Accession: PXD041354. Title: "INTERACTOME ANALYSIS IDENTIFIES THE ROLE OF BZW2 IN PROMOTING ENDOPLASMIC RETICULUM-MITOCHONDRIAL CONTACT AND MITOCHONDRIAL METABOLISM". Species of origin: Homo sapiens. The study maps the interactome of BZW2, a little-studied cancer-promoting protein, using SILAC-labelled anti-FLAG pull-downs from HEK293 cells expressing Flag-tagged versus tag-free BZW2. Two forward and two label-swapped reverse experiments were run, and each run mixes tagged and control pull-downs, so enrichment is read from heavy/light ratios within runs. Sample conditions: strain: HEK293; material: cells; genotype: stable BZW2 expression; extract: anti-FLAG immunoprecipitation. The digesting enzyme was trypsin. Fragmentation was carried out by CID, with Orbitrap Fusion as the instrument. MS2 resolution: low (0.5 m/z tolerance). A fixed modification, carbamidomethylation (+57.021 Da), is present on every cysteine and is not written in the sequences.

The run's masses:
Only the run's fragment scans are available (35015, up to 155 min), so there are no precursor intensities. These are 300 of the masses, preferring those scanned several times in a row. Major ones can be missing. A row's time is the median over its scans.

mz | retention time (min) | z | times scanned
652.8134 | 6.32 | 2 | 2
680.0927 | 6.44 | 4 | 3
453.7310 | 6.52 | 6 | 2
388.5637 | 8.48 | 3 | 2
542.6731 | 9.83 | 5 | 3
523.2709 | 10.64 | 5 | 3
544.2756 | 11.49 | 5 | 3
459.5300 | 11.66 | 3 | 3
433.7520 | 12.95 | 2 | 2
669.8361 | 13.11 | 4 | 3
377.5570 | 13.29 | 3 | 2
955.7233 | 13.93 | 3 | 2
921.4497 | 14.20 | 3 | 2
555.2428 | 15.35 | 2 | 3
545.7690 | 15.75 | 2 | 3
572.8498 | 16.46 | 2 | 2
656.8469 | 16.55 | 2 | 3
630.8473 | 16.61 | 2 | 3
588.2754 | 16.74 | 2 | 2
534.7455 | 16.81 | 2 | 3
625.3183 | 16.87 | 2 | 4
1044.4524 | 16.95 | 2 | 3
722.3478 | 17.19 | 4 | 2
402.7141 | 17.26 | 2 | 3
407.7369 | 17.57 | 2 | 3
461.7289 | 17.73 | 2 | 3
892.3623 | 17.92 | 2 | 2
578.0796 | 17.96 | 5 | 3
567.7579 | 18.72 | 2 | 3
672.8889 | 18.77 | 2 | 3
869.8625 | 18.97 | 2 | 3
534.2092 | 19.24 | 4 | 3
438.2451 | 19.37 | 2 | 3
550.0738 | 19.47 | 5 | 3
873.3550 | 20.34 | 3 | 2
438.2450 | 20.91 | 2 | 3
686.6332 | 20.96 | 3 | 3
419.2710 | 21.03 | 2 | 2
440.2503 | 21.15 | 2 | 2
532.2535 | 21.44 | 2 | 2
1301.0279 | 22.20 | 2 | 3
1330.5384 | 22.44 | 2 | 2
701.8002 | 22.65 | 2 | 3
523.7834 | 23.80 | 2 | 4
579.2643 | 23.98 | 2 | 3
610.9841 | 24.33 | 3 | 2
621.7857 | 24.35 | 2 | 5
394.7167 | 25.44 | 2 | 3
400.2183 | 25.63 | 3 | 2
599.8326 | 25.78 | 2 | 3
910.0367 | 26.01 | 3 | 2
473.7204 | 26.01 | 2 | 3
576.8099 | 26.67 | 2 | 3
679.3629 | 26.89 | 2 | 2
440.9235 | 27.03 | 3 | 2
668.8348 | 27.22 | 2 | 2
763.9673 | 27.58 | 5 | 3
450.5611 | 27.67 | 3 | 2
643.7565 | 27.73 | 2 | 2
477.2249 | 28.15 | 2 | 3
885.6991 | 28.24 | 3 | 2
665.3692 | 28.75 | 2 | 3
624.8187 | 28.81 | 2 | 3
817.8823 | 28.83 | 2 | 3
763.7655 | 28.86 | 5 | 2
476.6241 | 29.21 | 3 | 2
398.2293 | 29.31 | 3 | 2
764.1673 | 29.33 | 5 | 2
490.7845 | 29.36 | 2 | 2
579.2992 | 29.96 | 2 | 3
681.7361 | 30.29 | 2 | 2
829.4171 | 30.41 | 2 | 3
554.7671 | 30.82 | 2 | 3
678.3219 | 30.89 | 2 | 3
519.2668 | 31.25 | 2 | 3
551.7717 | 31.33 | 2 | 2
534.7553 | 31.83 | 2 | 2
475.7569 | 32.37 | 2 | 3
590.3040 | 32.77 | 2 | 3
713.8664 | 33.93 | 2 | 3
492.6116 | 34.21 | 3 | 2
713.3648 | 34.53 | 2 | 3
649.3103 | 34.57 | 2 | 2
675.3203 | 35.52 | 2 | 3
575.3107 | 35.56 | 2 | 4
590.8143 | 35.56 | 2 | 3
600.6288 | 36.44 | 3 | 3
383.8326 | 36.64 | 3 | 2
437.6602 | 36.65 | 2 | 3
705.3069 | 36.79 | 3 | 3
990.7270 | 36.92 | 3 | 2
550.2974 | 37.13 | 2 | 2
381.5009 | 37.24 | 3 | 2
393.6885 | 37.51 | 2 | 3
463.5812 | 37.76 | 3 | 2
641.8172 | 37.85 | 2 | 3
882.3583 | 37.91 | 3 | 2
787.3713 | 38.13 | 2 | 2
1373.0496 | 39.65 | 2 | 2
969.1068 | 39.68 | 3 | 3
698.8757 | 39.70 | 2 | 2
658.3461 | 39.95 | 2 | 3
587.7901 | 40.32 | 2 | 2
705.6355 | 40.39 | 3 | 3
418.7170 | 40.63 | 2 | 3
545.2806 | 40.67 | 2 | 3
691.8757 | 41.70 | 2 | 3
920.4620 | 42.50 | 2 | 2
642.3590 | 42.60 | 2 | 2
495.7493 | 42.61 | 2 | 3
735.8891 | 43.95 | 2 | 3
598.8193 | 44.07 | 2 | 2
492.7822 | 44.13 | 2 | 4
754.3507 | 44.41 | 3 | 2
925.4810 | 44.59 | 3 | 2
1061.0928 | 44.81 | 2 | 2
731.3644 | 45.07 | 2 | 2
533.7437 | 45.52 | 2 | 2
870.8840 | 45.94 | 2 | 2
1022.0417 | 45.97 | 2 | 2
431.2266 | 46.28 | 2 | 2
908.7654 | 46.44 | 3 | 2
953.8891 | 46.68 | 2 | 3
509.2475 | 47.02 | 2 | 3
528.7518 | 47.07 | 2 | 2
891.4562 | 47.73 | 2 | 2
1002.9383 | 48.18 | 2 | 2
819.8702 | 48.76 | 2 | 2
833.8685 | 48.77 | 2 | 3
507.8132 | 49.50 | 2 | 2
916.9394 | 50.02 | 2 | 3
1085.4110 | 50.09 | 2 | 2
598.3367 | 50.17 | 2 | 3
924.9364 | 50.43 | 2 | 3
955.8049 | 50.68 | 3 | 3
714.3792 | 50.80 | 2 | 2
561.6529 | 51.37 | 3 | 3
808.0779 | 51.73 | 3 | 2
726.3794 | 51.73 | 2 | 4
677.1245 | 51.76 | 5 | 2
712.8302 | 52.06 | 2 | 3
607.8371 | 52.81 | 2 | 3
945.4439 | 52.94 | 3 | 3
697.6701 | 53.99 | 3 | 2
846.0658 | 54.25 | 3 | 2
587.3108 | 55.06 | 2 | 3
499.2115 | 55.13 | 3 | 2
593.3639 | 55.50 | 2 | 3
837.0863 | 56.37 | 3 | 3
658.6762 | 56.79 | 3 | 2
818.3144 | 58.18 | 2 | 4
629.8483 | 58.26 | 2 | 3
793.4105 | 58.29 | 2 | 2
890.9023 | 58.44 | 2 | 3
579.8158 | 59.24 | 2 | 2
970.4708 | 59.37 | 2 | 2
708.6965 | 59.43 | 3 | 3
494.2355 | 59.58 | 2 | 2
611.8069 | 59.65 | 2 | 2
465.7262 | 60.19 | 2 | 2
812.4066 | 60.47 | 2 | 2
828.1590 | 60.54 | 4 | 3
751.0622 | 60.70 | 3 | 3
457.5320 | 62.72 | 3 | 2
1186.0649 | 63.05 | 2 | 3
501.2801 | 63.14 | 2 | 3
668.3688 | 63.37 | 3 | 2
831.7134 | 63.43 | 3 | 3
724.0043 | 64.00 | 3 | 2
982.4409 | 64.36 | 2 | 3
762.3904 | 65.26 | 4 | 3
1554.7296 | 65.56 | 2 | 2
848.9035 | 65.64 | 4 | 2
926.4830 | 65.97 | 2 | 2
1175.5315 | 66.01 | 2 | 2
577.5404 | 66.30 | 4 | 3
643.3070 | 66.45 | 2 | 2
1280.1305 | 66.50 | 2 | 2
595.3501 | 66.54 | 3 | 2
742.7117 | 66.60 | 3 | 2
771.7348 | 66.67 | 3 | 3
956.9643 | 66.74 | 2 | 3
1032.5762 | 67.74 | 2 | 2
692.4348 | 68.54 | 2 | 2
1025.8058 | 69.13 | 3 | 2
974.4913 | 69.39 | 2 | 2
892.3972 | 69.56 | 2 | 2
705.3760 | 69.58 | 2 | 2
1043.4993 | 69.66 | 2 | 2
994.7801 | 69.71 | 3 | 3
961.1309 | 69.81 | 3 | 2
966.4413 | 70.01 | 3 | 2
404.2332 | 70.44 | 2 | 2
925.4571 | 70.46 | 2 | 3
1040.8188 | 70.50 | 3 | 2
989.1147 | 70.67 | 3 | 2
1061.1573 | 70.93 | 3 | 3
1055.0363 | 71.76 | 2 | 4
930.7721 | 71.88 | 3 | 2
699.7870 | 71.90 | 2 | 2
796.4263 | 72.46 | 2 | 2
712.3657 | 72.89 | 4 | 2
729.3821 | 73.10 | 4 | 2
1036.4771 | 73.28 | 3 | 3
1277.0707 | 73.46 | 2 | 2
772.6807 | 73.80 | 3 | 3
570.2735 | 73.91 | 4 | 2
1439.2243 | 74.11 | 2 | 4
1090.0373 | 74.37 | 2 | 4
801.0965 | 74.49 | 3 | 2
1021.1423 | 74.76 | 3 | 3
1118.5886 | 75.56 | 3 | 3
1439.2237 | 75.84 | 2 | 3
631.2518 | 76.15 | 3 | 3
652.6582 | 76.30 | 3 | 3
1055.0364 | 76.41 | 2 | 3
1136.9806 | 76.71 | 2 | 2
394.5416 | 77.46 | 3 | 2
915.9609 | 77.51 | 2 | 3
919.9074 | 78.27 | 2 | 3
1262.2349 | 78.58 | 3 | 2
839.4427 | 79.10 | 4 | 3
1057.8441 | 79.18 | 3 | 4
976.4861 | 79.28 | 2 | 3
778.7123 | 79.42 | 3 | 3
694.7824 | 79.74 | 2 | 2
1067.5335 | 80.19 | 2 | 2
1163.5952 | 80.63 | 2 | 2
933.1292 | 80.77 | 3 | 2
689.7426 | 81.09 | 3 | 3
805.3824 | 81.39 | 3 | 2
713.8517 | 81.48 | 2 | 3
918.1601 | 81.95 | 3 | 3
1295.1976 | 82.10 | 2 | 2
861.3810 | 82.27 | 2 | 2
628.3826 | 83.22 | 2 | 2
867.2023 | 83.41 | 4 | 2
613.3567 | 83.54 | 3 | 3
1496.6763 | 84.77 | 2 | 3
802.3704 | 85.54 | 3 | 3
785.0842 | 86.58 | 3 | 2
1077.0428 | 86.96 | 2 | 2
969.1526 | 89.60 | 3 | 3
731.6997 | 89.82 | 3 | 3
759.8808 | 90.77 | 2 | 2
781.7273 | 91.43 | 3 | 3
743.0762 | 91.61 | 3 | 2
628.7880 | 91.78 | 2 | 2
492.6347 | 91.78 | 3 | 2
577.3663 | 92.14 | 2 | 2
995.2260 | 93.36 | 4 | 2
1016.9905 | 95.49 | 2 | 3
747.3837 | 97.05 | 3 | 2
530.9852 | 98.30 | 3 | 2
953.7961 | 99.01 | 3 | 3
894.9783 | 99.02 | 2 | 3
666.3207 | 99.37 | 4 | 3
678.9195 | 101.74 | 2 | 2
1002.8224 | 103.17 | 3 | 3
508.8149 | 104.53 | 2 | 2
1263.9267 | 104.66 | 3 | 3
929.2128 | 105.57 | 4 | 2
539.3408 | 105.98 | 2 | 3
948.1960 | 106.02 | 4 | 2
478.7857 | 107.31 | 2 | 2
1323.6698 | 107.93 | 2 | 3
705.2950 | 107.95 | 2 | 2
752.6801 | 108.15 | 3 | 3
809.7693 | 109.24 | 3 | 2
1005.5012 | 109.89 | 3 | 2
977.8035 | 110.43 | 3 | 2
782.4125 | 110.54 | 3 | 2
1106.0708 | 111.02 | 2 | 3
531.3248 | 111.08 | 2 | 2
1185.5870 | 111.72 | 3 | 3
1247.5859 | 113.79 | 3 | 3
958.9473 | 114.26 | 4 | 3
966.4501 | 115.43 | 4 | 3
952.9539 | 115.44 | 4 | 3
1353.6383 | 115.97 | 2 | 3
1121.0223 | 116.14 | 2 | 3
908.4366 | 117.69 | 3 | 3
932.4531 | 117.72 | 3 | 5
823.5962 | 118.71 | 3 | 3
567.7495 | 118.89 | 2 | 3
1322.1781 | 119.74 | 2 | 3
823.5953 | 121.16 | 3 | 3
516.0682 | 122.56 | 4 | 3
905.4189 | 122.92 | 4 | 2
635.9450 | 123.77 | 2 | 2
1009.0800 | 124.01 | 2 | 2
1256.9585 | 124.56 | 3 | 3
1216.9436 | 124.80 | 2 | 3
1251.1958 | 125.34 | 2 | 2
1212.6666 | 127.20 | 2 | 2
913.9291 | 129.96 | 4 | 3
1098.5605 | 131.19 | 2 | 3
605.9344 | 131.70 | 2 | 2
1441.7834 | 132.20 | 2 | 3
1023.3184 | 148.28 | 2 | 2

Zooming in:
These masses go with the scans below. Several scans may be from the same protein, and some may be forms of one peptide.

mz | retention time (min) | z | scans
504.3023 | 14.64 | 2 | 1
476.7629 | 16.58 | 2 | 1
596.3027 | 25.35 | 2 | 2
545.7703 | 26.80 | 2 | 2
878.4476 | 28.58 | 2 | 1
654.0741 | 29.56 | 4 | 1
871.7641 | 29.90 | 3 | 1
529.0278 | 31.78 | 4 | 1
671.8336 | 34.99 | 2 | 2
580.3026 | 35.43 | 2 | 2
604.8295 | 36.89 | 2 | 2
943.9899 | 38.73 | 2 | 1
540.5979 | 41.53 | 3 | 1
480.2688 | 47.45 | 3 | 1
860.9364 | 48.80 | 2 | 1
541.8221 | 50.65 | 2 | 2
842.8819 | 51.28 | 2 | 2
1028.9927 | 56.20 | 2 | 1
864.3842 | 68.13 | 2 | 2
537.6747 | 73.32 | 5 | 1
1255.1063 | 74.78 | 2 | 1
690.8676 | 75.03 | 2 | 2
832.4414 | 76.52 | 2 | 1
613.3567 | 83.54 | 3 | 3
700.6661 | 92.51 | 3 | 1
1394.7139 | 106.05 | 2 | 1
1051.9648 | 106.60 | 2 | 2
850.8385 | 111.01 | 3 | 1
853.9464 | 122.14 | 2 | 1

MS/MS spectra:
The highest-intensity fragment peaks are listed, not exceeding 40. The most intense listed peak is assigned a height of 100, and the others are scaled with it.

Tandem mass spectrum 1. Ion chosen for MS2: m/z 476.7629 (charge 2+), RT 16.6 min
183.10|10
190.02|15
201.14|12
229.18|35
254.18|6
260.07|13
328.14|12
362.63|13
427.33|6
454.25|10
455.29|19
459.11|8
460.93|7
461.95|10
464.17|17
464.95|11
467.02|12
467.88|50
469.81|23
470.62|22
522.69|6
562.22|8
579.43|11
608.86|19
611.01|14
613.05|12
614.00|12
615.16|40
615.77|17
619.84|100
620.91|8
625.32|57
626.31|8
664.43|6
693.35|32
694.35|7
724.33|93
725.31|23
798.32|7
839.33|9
Fragment ions: {"a2": 201.14, "b2": 229.18, "y2": 254.18, "b3": 328.14, "y7^2": 362.63, "y4": 454.25, "precursor-H2O^2": 467.88, "y6": 625.32, "y6 isotope": 626.31, "y7": 724.33, "y7 isotope": 725.31, "b8": 798.32, "y8": 839.33}
Possible sequences:
1) LDVGNAEVK[+8.0142] (prob. 0.99)

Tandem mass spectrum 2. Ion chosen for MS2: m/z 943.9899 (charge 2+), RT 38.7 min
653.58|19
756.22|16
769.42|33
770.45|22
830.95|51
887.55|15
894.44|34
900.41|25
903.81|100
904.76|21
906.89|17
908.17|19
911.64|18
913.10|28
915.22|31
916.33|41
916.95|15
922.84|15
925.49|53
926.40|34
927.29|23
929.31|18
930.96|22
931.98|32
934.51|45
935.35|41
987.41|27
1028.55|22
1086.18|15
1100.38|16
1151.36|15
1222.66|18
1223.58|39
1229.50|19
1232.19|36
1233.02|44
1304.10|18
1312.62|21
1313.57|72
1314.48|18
Fragment ions: {"y6": 769.42, "y14^2": 830.95, "y15^2": 887.55, "b8": 900.41, "y7": 916.33, "y8": 987.41, "y9 or b10-H2O": 1100.38, "y10": 1229.50}
Possible sequences:
1) LITNSEEIAFYNGNK[+8.0142]R[+10.0083] (prob. 0.90)

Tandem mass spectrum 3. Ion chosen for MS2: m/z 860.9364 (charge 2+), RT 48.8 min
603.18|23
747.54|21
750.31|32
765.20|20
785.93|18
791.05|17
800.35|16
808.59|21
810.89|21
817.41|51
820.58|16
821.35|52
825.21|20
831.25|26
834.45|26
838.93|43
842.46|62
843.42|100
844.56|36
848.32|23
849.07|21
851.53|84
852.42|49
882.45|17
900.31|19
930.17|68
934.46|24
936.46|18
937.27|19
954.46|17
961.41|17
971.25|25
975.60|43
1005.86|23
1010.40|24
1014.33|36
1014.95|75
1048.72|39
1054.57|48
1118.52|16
Against scan 2, the neutral mass is about 166.11 Da lighter. The peaks in common include scan 2's b8. Moved by the same mass: that scan's y6 to 603.18 (y5 here), y7 to 750.31 (y6 here), y8 to 821.35 (y7 here).
Fragment ions: {"y5": 603.18, "y6": 750.31, "y7": 821.35, "b8-H2O": 882.45, "b8": 900.31, "y8": 934.46, "b9-NH3": 954.46, "b10": 1118.52}
Possible sequences:
1) LITNSEEIAFYNGNK[+8.0142] (prob. 0.70)

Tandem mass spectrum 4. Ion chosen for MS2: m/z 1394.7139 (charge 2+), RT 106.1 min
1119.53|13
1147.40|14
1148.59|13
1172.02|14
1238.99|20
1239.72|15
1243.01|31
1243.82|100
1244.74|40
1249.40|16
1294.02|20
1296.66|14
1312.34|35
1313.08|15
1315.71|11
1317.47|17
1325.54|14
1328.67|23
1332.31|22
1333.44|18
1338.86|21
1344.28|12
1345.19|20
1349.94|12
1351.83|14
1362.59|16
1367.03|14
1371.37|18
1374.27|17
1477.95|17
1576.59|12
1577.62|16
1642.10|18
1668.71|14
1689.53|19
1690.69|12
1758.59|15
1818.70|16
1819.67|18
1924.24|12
Fragment ions: {"y13": 1576.59, "y15": 1818.70, "y15 isotope": 1819.67}
Possible sequences:
1) GILVASDSGAVELWELDEN[+0.9840]ETLIVSK (prob. 0.40)

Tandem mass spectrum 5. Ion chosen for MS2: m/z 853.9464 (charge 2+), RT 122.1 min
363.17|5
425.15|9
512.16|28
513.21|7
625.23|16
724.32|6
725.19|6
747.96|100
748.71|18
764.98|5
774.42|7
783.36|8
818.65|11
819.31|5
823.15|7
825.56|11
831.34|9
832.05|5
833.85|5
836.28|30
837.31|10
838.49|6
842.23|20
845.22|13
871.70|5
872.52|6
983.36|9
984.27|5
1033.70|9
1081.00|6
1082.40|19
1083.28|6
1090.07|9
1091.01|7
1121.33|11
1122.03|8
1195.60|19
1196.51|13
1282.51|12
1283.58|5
Fragment ions: {"y3": 425.15, "y4": 512.16, "y4 isotope": 513.21, "y5": 625.23, "y6": 724.32, "b8": 983.36, "b8 isotope": 984.27, "b9": 1082.40, "b9 isotope": 1083.28, "b10": 1195.60, "b10 isotope": 1196.51, "b11": 1282.51, "b11 isotope": 1283.58}
Possible sequences:
1) [+43.0058]-VWDLAQQVVLSSYR (prob. 0.40)

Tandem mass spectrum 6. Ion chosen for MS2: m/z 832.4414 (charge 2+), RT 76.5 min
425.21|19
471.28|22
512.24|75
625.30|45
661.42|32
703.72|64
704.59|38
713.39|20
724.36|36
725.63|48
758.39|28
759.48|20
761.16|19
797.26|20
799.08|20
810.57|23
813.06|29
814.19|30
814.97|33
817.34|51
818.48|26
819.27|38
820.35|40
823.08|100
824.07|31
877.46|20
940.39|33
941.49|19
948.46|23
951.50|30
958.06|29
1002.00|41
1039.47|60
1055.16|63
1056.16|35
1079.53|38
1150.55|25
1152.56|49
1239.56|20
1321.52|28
Fragment ions: {"y3": 425.21, "y4": 512.24, "y5": 625.30, "b6": 713.39, "y6": 724.36, "precursor-H2O^2": 823.08, "b8": 940.39, "b8 isotope": 941.49, "y8": 951.50, "b9": 1039.47, "y9": 1079.53, "y10": 1150.55, "b10": 1152.56, "b11": 1239.56}
Possible sequences:
1) VWDLAQQVVLSSYR (prob. 0.99)

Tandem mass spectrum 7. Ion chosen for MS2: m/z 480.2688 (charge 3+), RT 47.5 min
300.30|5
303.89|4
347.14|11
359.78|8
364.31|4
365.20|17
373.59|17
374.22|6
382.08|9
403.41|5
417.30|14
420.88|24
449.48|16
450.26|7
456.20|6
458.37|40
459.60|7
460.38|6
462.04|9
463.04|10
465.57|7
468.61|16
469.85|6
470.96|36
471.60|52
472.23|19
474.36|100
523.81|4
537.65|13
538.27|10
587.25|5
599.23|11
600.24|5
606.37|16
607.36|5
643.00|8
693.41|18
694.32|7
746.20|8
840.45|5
Fragment ions: {"b5^2": 300.30, "y6^2 or y3-H2O": 347.14, "y3": 365.20, "b6^2": 373.59, "b7^2": 417.30, "y7^2": 420.88, "b8-H2O^2": 472.23, "precursor-H2O^3": 474.36, "b9^2": 537.65, "b5": 599.23, "b5 isotope": 600.24, "y5": 606.37, "y5 isotope": 607.36, "b11^2": 643.00, "y6": 693.41, "y6 isotope": 694.32, "b6": 746.20, "y7": 840.45}
Possible sequences:
1) GK[+8.0142]EFEFSQLPLK[+8.0142] (prob. 0.99)

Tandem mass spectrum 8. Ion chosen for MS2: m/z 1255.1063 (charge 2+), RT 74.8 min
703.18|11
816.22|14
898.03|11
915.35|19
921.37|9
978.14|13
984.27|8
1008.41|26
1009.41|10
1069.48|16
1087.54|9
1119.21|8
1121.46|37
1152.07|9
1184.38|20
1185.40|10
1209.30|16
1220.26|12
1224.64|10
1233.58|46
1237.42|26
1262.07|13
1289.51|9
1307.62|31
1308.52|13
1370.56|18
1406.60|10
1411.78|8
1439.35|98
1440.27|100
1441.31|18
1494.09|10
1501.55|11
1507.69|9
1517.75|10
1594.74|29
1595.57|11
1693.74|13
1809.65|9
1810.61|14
Fragment ions: {"b5": 703.18, "b6": 816.22, "b7": 915.35, "y10": 921.37, "b8-H2O": 984.27, "y11": 1008.41, "y11 isotope": 1009.41, "y22^2": 1087.54, "y12": 1121.46, "y23^2": 1152.07, "b10-H2O": 1184.38, "b10-H2O isotope": 1185.40, "b11": 1289.51, "y14": 1307.62, "y14 isotope": 1308.52, "b12-H2O": 1370.56, "y15": 1406.60, "b13": 1501.55, "y16": 1507.69, "y17": 1594.74, "y17 isotope": 1595.57, "y18": 1693.74}
Possible sequences:
1) [+43.0058]-YEHDDIVSTVSVLSSGTQAVSGSK (prob. 0.85)

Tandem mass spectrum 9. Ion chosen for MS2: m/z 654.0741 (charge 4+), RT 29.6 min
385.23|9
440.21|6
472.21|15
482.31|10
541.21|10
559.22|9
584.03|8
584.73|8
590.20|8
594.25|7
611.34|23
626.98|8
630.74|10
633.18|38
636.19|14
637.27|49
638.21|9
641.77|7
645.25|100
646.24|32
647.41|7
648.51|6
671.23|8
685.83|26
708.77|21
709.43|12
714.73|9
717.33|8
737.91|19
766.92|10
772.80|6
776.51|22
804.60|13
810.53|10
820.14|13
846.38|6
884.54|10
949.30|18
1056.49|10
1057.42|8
Fragment ions: {"y3": 385.23, "b8^2": 440.21, "y4": 472.21, "y5-H2O or b16-H2O^3": 541.21, "y5": 559.22, "b17^3": 590.20, "b18^3": 633.18, "b12^2": 636.19, "b20^3": 685.83, "y7": 717.33, "b23^3": 772.80, "b15^2": 776.51, "b24^3": 810.53, "b16^2": 820.14, "y8": 846.38, "b17^2": 884.54, "b18^2": 949.30}
Possible sequences:
1) TDHPEIGEGK[+8.0142]PTPALSEEASSSSIR[+10.0083] (prob. 0.99)

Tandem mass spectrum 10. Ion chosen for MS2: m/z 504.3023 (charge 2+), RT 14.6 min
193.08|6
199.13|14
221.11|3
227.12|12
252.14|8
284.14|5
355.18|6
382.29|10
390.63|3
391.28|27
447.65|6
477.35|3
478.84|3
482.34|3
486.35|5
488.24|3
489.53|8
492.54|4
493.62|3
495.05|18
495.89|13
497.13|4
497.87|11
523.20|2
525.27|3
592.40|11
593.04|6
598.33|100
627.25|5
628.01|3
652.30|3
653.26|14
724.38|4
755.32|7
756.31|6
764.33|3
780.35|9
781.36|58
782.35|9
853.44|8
Fragment ions: {"a2": 199.13, "b2": 227.12, "y2": 284.14, "b3": 355.18, "y6-H2O^2": 382.29, "y6^2": 391.28, "precursor-H2O^2": 495.05, "y4": 525.27, "y5": 653.26, "b6": 724.38, "y6-NH3": 764.33, "y6": 781.36, "y6 isotope": 782.35, "b7": 853.44}
Possible sequences:
1) LIQQQLEK[+8.0142] (prob. 0.99)

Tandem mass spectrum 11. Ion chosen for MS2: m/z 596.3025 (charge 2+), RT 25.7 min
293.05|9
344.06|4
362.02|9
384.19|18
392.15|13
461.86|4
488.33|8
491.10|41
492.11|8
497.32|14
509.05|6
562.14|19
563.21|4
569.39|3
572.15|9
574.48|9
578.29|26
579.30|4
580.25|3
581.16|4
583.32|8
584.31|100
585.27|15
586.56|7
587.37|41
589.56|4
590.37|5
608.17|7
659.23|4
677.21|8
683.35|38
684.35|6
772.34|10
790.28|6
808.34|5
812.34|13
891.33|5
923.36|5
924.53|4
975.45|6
Fragment ions: {"y5^2": 293.05, "b3-H2O": 362.02, "y3": 384.19, "y8^2": 488.33, "b4-H2O": 491.10, "y4": 497.32, "b4": 509.05, "y5": 584.31, "y5 isotope": 585.27, "precursor-H2O^2": 587.37, "b5": 608.17, "b6-H2O": 677.21, "y6": 683.35, "y6 isotope": 684.35, "b7-H2O": 790.28, "b7": 808.34, "y7": 812.34, "b8-H2O": 891.33, "y8": 975.45}
Possible sequences:
1) ESYEVSLTQK[+8.0142] (prob. 0.99)

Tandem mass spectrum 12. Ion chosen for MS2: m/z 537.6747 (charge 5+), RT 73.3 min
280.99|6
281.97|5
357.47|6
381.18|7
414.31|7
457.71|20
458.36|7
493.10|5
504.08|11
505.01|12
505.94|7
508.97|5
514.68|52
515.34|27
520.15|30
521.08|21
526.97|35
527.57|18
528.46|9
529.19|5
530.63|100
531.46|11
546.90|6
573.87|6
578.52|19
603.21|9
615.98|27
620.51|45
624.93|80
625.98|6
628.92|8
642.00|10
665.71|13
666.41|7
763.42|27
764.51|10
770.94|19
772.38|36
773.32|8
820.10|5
Fragment ions: {"y7^2": 414.31, "y4": 530.63, "y4 isotope": 531.46, "y11^2": 628.92, "y18^3": 665.71, "b15-H2O^2": 763.42, "y21^3": 770.94, "b15^2": 772.38}
Possible sequences:
1) GMSVSDLADK[+8.0142]LSTDDLNSLIAHAHR[+10.0083] (prob. 0.99)

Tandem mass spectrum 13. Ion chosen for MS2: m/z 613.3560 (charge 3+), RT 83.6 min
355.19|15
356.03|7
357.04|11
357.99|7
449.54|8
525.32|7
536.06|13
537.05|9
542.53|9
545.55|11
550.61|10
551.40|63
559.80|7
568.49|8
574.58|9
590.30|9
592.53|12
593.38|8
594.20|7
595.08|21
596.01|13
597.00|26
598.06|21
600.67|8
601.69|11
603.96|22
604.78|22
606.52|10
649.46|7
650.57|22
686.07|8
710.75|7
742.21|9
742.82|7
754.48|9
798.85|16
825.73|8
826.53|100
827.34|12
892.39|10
Fragment ions: {"y3": 355.19, "y5": 525.32, "y12^2": 650.57, "y13^2 or b14^2": 686.07, "y7": 754.48, "b16^2": 798.85, "y16^2": 826.53}
Possible sequences:
1) SVPLAATSMLITQGLISK[+8.0142] (prob. 0.90)

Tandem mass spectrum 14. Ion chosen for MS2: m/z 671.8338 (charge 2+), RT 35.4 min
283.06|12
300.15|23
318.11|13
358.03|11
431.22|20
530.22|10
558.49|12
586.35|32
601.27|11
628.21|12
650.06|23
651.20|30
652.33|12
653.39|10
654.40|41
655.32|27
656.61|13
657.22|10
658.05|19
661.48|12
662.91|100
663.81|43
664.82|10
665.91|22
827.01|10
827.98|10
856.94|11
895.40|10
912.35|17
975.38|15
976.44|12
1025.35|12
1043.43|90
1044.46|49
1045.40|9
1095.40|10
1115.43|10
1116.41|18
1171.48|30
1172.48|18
Fragment ions: {"b2-NH3": 283.06, "b2 or y3-H2O": 300.15, "y3": 318.11, "y4": 431.22, "y5": 530.22, "y11^2": 586.35, "y6": 601.27, "precursor-H2O^2": 662.91, "b8-NH3": 895.40, "b8": 912.35, "b9": 1025.35, "y10": 1043.43, "y10 isotope": 1044.46, "y11": 1171.48, "y11 isotope": 1172.48}
Possible sequences:
1) [+43.0058]-QQPDTEAVLNGK (prob. 0.85)

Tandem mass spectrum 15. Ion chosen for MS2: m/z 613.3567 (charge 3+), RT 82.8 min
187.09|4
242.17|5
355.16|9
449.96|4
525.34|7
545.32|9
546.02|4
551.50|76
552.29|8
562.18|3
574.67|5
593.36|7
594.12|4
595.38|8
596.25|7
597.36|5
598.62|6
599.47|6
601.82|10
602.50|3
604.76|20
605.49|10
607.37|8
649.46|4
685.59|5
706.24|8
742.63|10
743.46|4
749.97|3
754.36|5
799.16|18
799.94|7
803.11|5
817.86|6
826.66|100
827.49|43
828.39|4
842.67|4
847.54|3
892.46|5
Same precursor as scan 13. Recurring here: that scan's b16^2, y3, y5, y7 and y16^2.
Fragment ions: {"b2": 187.09, "y2": 242.17, "y3": 355.16, "y5": 525.34, "b12^2": 593.36, "precursor-H2O^3": 607.37, "b15^2": 742.63, "y7": 754.36, "b16^2": 799.16, "y16^2": 826.66, "b17^2": 842.67}
Possible sequences:
1) SVPLAATSMLITQGLISK[+8.0142] (prob. 0.85)

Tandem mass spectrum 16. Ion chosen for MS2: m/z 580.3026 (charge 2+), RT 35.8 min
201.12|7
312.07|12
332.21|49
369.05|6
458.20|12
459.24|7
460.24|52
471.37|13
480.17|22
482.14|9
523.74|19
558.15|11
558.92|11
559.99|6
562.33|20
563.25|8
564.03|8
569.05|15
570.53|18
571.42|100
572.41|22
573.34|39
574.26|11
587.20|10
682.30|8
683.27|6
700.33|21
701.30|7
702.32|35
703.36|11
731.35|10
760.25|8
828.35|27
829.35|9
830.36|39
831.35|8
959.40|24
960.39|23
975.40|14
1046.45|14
Fragment ions: {"b2": 201.12, "b3-H2O": 312.07, "y2": 332.21, "b4": 458.20, "y3": 460.24, "y7-H2O^2": 471.37, "y7^2": 480.17, "y8^2": 523.74, "precursor-H2O^2": 571.42, "y4": 573.34, "y4 isotope": 574.26, "b5": 587.20, "b6-H2O": 682.30, "b6": 700.33, "b6 isotope": 701.30, "y5": 702.32, "y5 isotope": 703.36, "b7": 828.35, "b7 isotope": 829.35, "y6": 830.36, "y6 isotope": 831.35, "y7": 959.40, "b8": 975.40, "y8": 1046.45}
Possible sequences:
1) LSEQELQFR[+10.0083] (prob. 0.99)

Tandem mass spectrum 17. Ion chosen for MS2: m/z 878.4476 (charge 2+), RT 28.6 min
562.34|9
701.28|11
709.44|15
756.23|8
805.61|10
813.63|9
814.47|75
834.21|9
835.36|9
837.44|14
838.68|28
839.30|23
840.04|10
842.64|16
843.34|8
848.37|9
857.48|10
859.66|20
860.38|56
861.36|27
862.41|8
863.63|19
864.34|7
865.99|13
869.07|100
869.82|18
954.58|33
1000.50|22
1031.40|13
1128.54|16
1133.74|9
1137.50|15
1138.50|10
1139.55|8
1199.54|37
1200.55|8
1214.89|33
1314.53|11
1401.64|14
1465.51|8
Fragment ions: {"y5": 562.34, "y12^2": 701.28, "y6": 709.44, "b8": 756.23, "y14^2": 814.47, "y7": 837.44, "y15^2": 843.34, "precursor-H2O^2": 869.07, "y8": 1000.50, "y9": 1128.54, "y10": 1199.54, "y10 isotope": 1200.55, "y11": 1314.53, "y12": 1401.64, "b14": 1465.51}
Possible sequences:
1) AGPESDAQYQFTGIK[+8.0142]K[+8.0142] (prob. 0.99)

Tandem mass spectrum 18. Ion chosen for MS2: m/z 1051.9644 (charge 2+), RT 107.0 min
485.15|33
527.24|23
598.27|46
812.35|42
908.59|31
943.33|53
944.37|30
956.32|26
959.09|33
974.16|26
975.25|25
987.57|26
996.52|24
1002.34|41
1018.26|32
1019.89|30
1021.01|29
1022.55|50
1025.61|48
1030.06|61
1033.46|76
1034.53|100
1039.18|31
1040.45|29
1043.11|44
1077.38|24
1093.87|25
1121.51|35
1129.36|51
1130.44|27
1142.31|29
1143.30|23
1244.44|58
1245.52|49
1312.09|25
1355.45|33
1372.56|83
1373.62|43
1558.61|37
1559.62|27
Fragment ions: {"y5": 485.15, "y6": 598.27, "y8": 812.35, "y9": 943.33, "y9 isotope": 944.37, "b9-H2O": 956.32, "y17^2": 959.09, "b9": 974.16, "y18^2": 987.57, "precursor-H2O^2": 1043.11, "y10": 1129.36, "y10 isotope": 1130.44, "b10-H2O": 1142.31, "y11": 1244.44, "y11 isotope": 1245.52, "y12": 1372.56, "y12 isotope": 1373.62, "y14": 1558.61, "y14 isotope": 1559.62}
Possible sequences:
1) EGGWDSVQDWMDVLSGGEK[+8.0142] (prob. 0.99)

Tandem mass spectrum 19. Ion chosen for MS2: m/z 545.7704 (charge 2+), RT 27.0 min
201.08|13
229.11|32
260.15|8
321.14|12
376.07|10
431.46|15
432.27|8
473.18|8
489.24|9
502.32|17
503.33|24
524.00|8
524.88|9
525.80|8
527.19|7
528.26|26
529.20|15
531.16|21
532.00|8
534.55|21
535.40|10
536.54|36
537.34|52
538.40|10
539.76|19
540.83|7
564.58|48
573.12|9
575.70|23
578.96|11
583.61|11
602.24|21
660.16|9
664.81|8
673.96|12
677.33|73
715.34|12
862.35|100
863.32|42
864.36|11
Fragment ions: {"a2": 201.08, "b2": 229.11, "b3": 376.07, "y4": 473.18, "b4": 489.24, "precursor-H2O^2": 536.54, "y5": 602.24, "y6": 715.34, "y7": 862.35, "y7 isotope": 863.32}
Possible sequences:
1) VEFLECSAK[+8.0142] (prob. 0.98)

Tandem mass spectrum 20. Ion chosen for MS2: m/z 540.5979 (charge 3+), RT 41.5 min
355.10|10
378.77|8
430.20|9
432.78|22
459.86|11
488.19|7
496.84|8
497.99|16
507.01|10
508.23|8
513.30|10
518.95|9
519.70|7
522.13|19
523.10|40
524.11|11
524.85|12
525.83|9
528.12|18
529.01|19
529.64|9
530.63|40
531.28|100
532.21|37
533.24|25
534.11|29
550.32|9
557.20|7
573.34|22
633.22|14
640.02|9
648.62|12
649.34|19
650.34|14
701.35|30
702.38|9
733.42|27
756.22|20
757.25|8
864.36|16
Against scan 17, the neutral mass is about 136.11 Da lighter. Shared peaks include scan 17's b8. Shifted by that mass, divided by the ion's charge: scan 17's y6 to 573.34 (y5 here), y7 to 701.35 (y6 here), y8 to 864.36 (y7 here), y12^2 to 633.22 (y11^2 here).
Fragment ions: {"b4": 355.10, "b8^2": 378.77, "y7^2": 432.78, "y8^2": 496.84, "b6": 557.20, "y5": 573.34, "y11^2": 633.22, "y6": 701.35, "y6 isotope": 702.38, "b14^2": 733.42, "b8": 756.22, "b8 isotope": 757.25, "y7": 864.36}
Possible sequences:
1) AGPESDAQYQFTGIK[+8.0142] (prob. 0.90)

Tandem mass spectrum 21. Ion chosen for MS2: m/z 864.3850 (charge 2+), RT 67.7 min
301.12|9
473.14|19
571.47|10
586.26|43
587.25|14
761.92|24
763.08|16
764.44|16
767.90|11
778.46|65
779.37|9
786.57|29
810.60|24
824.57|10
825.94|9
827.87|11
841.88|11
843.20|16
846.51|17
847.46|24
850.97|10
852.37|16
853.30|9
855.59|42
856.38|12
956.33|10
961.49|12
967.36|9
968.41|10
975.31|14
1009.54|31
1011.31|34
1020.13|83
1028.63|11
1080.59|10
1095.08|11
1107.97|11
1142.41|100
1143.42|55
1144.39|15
Fragment ions: {"b3": 473.14, "b4": 586.26, "b4 isotope": 587.25, "y13^2": 778.46, "precursor-H2O^2": 855.59, "y10": 1142.41, "y10 isotope": 1143.42}
Possible sequences:
1) [+43.0058]-EWNLPPNAPACMER (prob. 0.35)

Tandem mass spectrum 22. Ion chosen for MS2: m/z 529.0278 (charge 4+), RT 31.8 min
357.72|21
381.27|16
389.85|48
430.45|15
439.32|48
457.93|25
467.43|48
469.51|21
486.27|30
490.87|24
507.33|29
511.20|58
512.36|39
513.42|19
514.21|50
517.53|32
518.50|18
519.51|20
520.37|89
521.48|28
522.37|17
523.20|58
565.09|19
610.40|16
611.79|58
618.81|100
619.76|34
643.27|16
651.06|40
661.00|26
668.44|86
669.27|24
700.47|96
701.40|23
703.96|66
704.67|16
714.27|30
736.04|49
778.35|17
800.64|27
Fragment ions: {"y6^2": 357.72, "b7^2": 389.85, "b8^2": 439.32, "b13^3": 467.43, "y9^2": 511.20, "y4": 514.21, "y11^2": 618.81, "y5": 643.27, "b12^2": 651.06, "y12^2": 668.44, "b13^2": 700.47, "y13^2": 703.96, "y6": 714.27, "b14^2": 736.04, "b7": 778.35, "b15^2": 800.64}
Possible sequences:
1) LR[+10.0083]GIEQAVQSHAVAEEEAR[+10.0083] (prob. 0.99)

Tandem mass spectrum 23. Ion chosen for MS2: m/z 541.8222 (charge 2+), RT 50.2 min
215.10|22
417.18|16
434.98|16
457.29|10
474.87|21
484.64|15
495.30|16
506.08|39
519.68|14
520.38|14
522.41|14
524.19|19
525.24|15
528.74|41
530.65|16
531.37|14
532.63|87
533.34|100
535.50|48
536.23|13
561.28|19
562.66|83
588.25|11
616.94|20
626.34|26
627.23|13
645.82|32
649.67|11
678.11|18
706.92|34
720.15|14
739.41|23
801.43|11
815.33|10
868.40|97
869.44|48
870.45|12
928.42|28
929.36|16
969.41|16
Fragment ions: {"b2": 215.10, "y7^2": 434.98, "b4": 457.29, "y4": 495.30, "precursor-H2O^2": 532.63, "b5": 588.25, "y5": 626.34, "y5 isotope": 627.23, "y6": 739.41, "b7": 815.33, "y7": 868.40, "y7 isotope": 869.44, "b8": 928.42, "b8 isotope": 929.36, "y8": 969.41}
Possible sequences:
1) ITELMQVLK[+8.0142] (prob. 0.99)

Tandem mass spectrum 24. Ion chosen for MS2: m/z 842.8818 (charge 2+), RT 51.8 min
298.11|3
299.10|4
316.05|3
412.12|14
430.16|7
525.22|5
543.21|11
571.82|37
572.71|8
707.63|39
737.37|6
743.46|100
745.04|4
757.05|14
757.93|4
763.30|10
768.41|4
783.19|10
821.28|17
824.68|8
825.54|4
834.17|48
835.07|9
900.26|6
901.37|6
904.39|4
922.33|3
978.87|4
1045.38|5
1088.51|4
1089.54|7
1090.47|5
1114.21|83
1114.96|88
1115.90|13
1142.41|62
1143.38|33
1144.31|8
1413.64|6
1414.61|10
Fragment ions: {"b2-H2O": 298.11, "b2-NH3": 299.10, "b2": 316.05, "b3-H2O": 412.12, "b3": 430.16, "b4-H2O": 525.22, "b4": 543.21, "y10^2": 571.82, "b6": 737.37, "y6": 763.30, "precursor-H2O^2": 834.17, "b8-H2O": 904.39, "b8": 922.33, "y9": 1045.38, "b10": 1090.47, "y10": 1142.41, "y10 isotope": 1143.38}
Possible sequences:
1) EWNLPPNAPACMER (prob. 0.99)

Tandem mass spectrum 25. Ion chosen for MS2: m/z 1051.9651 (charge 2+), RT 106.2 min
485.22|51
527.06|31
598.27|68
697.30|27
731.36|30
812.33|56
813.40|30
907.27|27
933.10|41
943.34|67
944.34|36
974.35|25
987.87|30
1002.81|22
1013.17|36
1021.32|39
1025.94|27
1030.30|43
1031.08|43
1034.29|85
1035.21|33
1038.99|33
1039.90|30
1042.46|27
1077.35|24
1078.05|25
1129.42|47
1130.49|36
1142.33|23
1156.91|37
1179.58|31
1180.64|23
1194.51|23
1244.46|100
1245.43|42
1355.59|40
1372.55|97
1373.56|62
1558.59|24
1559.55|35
Same precursor as scan 18. The peaks in common include that scan's y6, y8, y9, y10, y11, y12, y14 and y18^2.
Fragment ions: {"y5": 485.22, "b5-H2O": 527.06, "y6": 598.27, "y7": 697.30, "b7": 731.36, "y8": 812.33, "y8 isotope": 813.40, "y9": 943.34, "y9 isotope": 944.34, "b9": 974.35, "y18^2": 987.87, "y10": 1129.42, "y10 isotope": 1130.49, "b10-H2O": 1142.33, "y11": 1244.46, "y11 isotope": 1245.43, "y12": 1372.55, "y12 isotope": 1373.56, "y14": 1558.59}
Possible sequences:
1) EGGWDSVQDWMDVLSGGEK[+8.0142] (prob. 0.99)

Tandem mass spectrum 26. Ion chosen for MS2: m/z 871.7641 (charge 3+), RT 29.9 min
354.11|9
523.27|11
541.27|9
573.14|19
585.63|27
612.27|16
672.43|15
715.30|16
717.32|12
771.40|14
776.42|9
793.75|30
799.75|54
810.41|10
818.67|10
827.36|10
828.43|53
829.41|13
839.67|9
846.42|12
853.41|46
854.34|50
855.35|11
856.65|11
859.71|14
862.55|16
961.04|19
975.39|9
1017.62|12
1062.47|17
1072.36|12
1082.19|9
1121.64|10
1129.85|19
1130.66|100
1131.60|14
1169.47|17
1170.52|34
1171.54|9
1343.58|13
The same neutral mass as scan 9, in a different charge state and at about the same time. The peaks in common include scan 9's b15^2, y7 and y8.
Fragment ions: {"b3": 354.11, "y5-H2O": 541.27, "y13^2": 672.43, "y7": 717.32, "y15^2": 771.40, "b15^2": 776.42, "y23^3": 799.75, "y16^2": 839.67, "y8": 846.42, "y19^2": 961.04, "y9": 975.39, "y20^2": 1017.62, "y10": 1062.47, "b10": 1072.36, "y21^2": 1082.19, "y22-H2O^2": 1121.64, "y22^2": 1130.66, "b11": 1169.47, "y13": 1343.58}
Possible sequences:
1) TDHPEIGEGK[+8.0142]PTPALSEEASSSSIR[+10.0083] (prob. 0.99)

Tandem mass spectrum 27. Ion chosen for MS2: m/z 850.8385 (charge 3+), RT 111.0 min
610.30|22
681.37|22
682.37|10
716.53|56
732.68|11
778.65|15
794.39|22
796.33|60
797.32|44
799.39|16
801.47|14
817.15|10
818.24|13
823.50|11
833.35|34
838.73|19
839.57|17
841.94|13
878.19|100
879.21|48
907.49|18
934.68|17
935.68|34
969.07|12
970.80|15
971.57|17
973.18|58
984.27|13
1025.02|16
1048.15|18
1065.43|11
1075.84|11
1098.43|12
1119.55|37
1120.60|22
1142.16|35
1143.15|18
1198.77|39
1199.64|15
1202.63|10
Fragment ions: {"y5": 610.30, "y6": 681.37, "y6 isotope": 682.37, "y14^2": 716.53, "y7": 794.39, "b8": 796.33, "y17^2": 878.19, "y8": 907.49, "y18^2": 934.68, "b19^2": 935.68, "y19^2": 984.27, "y20^2": 1048.15, "b11": 1119.55, "b11 isotope": 1120.60, "b23^2": 1142.16, "b24^2": 1198.77}
Possible sequences:
1) GIEGVQVIPLIPGAGEIIIADNIIK[+8.0142] (prob. 0.90)

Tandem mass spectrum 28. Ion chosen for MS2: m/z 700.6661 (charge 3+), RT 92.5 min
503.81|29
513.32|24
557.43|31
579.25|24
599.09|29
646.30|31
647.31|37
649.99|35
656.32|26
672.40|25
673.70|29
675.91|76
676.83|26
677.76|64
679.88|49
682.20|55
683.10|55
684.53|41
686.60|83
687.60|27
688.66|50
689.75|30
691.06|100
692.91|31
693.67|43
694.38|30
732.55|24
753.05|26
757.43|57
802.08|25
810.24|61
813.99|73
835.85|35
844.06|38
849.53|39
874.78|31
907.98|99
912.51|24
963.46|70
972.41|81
Fragment ions: {"y9^2": 513.32, "y6": 647.31, "y12^2": 649.99, "b6-H2O": 656.32, "y14^2": 757.43, "y7": 810.24, "y15^2": 813.99, "y17^2": 907.98, "b18^2": 963.46, "y18^2": 972.41}
Possible sequences:
1) [+43.0058]-LEGMLSQSVSSQYNMAGVR (prob. 0.35)

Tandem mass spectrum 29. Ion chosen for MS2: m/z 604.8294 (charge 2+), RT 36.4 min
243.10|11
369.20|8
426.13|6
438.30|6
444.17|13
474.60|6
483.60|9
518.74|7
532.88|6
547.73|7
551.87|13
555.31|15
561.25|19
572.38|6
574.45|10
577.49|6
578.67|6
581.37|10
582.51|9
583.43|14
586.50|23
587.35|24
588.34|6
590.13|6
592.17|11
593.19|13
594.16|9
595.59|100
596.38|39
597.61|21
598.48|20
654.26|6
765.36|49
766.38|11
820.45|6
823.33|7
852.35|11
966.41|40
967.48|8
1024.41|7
Fragment ions: {"b2": 243.10, "y3": 369.20, "b4-H2O": 426.13, "b4": 444.17, "y9^2": 483.60, "y5": 555.31, "precursor-H2O^2": 595.59, "b6": 654.26, "y7": 765.36, "y7 isotope": 766.38, "b8-NH3": 823.33, "y8": 852.35, "y9": 966.41, "y9 isotope": 967.48, "b10": 1024.41}
Possible sequences:
1) LENSPLGEALR[+10.0083] (prob. 0.99)

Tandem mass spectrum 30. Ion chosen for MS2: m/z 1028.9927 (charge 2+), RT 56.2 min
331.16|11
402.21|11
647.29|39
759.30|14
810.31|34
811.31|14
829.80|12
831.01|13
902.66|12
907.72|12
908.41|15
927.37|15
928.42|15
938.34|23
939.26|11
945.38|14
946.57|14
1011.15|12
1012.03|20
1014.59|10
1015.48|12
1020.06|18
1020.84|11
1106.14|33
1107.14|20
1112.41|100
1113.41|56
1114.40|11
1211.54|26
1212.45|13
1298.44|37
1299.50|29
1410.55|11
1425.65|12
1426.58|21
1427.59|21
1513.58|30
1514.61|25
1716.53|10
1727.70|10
Fragment ions: {"y3": 331.16, "y4": 402.21, "y6": 647.29, "b7": 759.30, "y7": 810.31, "y7 isotope": 811.31, "y17^2": 907.72, "b9-H2O": 927.37, "y8": 938.34, "y8 isotope": 939.26, "b9": 945.38, "b10-NH3": 1015.48, "precursor-H2O^2": 1020.06, "y10": 1112.41, "y10 isotope": 1113.41, "y11": 1211.54, "y11 isotope": 1212.45, "y12": 1298.44, "y12 isotope": 1299.50, "b13": 1410.55, "y13": 1426.58, "y13 isotope": 1427.59, "y14": 1513.58, "y14 isotope": 1514.61}
Possible sequences:
1) LEGMLSQSVSSQYNMAGVR (prob. 0.99)

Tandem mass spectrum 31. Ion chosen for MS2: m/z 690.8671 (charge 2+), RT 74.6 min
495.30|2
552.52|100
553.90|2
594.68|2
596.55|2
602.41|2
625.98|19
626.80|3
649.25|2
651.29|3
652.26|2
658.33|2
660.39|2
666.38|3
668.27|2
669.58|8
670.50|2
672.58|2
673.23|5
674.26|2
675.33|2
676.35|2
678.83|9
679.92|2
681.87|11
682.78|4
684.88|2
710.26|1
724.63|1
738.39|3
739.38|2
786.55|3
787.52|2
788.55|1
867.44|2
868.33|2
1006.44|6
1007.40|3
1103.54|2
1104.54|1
Fragment ions: none made
Possible sequences: none found

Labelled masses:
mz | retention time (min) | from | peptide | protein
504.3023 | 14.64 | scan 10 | LIQQQLEK[+8.0142] | SRPRB
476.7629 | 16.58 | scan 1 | LDVGNAEVK[+8.0142] | BCAP31
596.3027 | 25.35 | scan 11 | ESYEVSLTQK[+8.0142] | OCIAD1
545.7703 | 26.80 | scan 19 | VEFLECSAK[+8.0142] | SRPRB
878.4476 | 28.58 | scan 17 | AGPESDAQYQFTGIK[+8.0142]K[+8.0142] | ATP5MK
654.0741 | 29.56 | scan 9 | TDHPEIGEGK[+8.0142]PTPALSEEASSSSIR[+10.0083] | IMMT
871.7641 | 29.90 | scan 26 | TDHPEIGEGK[+8.0142]PTPALSEEASSSSIR[+10.0083] | IMMT
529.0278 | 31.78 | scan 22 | LR[+10.0083]GIEQAVQSHAVAEEEAR[+10.0083] | IMMT
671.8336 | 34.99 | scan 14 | [+43.0058]-QQPDTEAVLNGK | CLNS1A
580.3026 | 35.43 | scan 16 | LSEQELQFR[+10.0083] | IMMT
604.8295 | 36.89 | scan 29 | LENSPLGEALR[+10.0083] | OCIAD1
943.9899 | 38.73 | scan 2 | LITNSEEIAFYNGNK[+8.0142]R[+10.0083] | ABCD3
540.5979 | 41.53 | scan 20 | AGPESDAQYQFTGIK[+8.0142] | ATP5MK
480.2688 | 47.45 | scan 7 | GK[+8.0142]EFEFSQLPLK[+8.0142] | SRPRB
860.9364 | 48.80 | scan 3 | LITNSEEIAFYNGNK[+8.0142] (uncertain) | ABCD3, if the peptide is right
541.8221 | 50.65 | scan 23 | ITELMQVLK[+8.0142] | ABCD3
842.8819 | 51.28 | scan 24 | EWNLPPNAPACMER | WDR77
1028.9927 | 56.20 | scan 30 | LEGMLSQSVSSQYNMAGVR | CLNS1A
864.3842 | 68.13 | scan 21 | [+43.0058]-EWNLPPNAPACMER (only a guess) | WDR77, if the peptide is right
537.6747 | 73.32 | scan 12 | GMSVSDLADK[+8.0142]LSTDDLNSLIAHAHR[+10.0083] | IMMT
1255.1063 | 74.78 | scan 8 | [+43.0058]-YEHDDIVSTVSVLSSGTQAVSGSK | WDR77
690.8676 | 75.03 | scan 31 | unknown | -
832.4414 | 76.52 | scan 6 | VWDLAQQVVLSSYR | WDR77
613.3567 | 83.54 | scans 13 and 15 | SVPLAATSMLITQGLISK[+8.0142] | OCIAD1
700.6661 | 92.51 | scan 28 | [+43.0058]-LEGMLSQSVSSQYNMAGVR (only a guess) | CLNS1A, if the peptide is right
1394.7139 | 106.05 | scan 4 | GILVASDSGAVELWELDEN[+0.9840]ETLIVSK (only a guess) | WDR77, if the peptide is right
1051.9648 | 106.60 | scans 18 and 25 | EGGWDSVQDWMDVLSGGEK[+8.0142] | ABCD3
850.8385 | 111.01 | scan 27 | GIEGVQVIPLIPGAGEIIIADNIIK[+8.0142] | ABCD3
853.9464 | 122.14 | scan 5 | [+43.0058]-VWDLAQQVVLSSYR (only a guess) | WDR77, if the peptide is right

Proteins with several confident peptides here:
- Scans 2, 18, 23, 25 and 27: 4 peptides of ATP-binding cassette sub-family D member 3 (ABCD3, P28288). These scans cover residues 272-287, 391-399, 417-441 and 558-576 of its 659 residues. Scan 3 may belong here too.
- Scans 6, 8 and 24: 3 peptides of Methylosome protein WDR77 (WDR77, Q9BQA1). These scans cover residues 16-29, 122-145 and 151-164 of its 342 residues. Scans 4, 5 and 21 may belong here too.
- Scans 7, 10 and 19: 3 peptides of Signal recognition particle receptor subunit beta (SRPRB, Q9Y5M8). These scans cover residues 192-199 and 229-249 of its 271 residues.
- Scans 9, 12, 16, 22 and 26: 4 peptides of MICOS complex subunit MIC60 (IMMT, Q16891). These scans cover residues 171-195, 386-410, 517-525 and 546-564 of its 758 residues.
- Scans 11, 13, 15 and 29: 3 peptides of OCIA domain-containing protein 1 (OCIAD1, Q9NX40). These scans cover residues 47-64, 105-115 and 208-217 of its 245 residues.
- Scans 14 and 30: 2 peptides of Methylosome subunit pICln (CLNS1A, P54105). These scans cover residues 19-30 and 188-206 of its 237 residues. Scan 28 may belong here too.
- Scans 17 and 20: 2 peptides of ATP synthase F(0) complex subunit k, mitochondrial (ATP5MK, Q96IX5). These scans cover residues 2-17 of its 58 residues.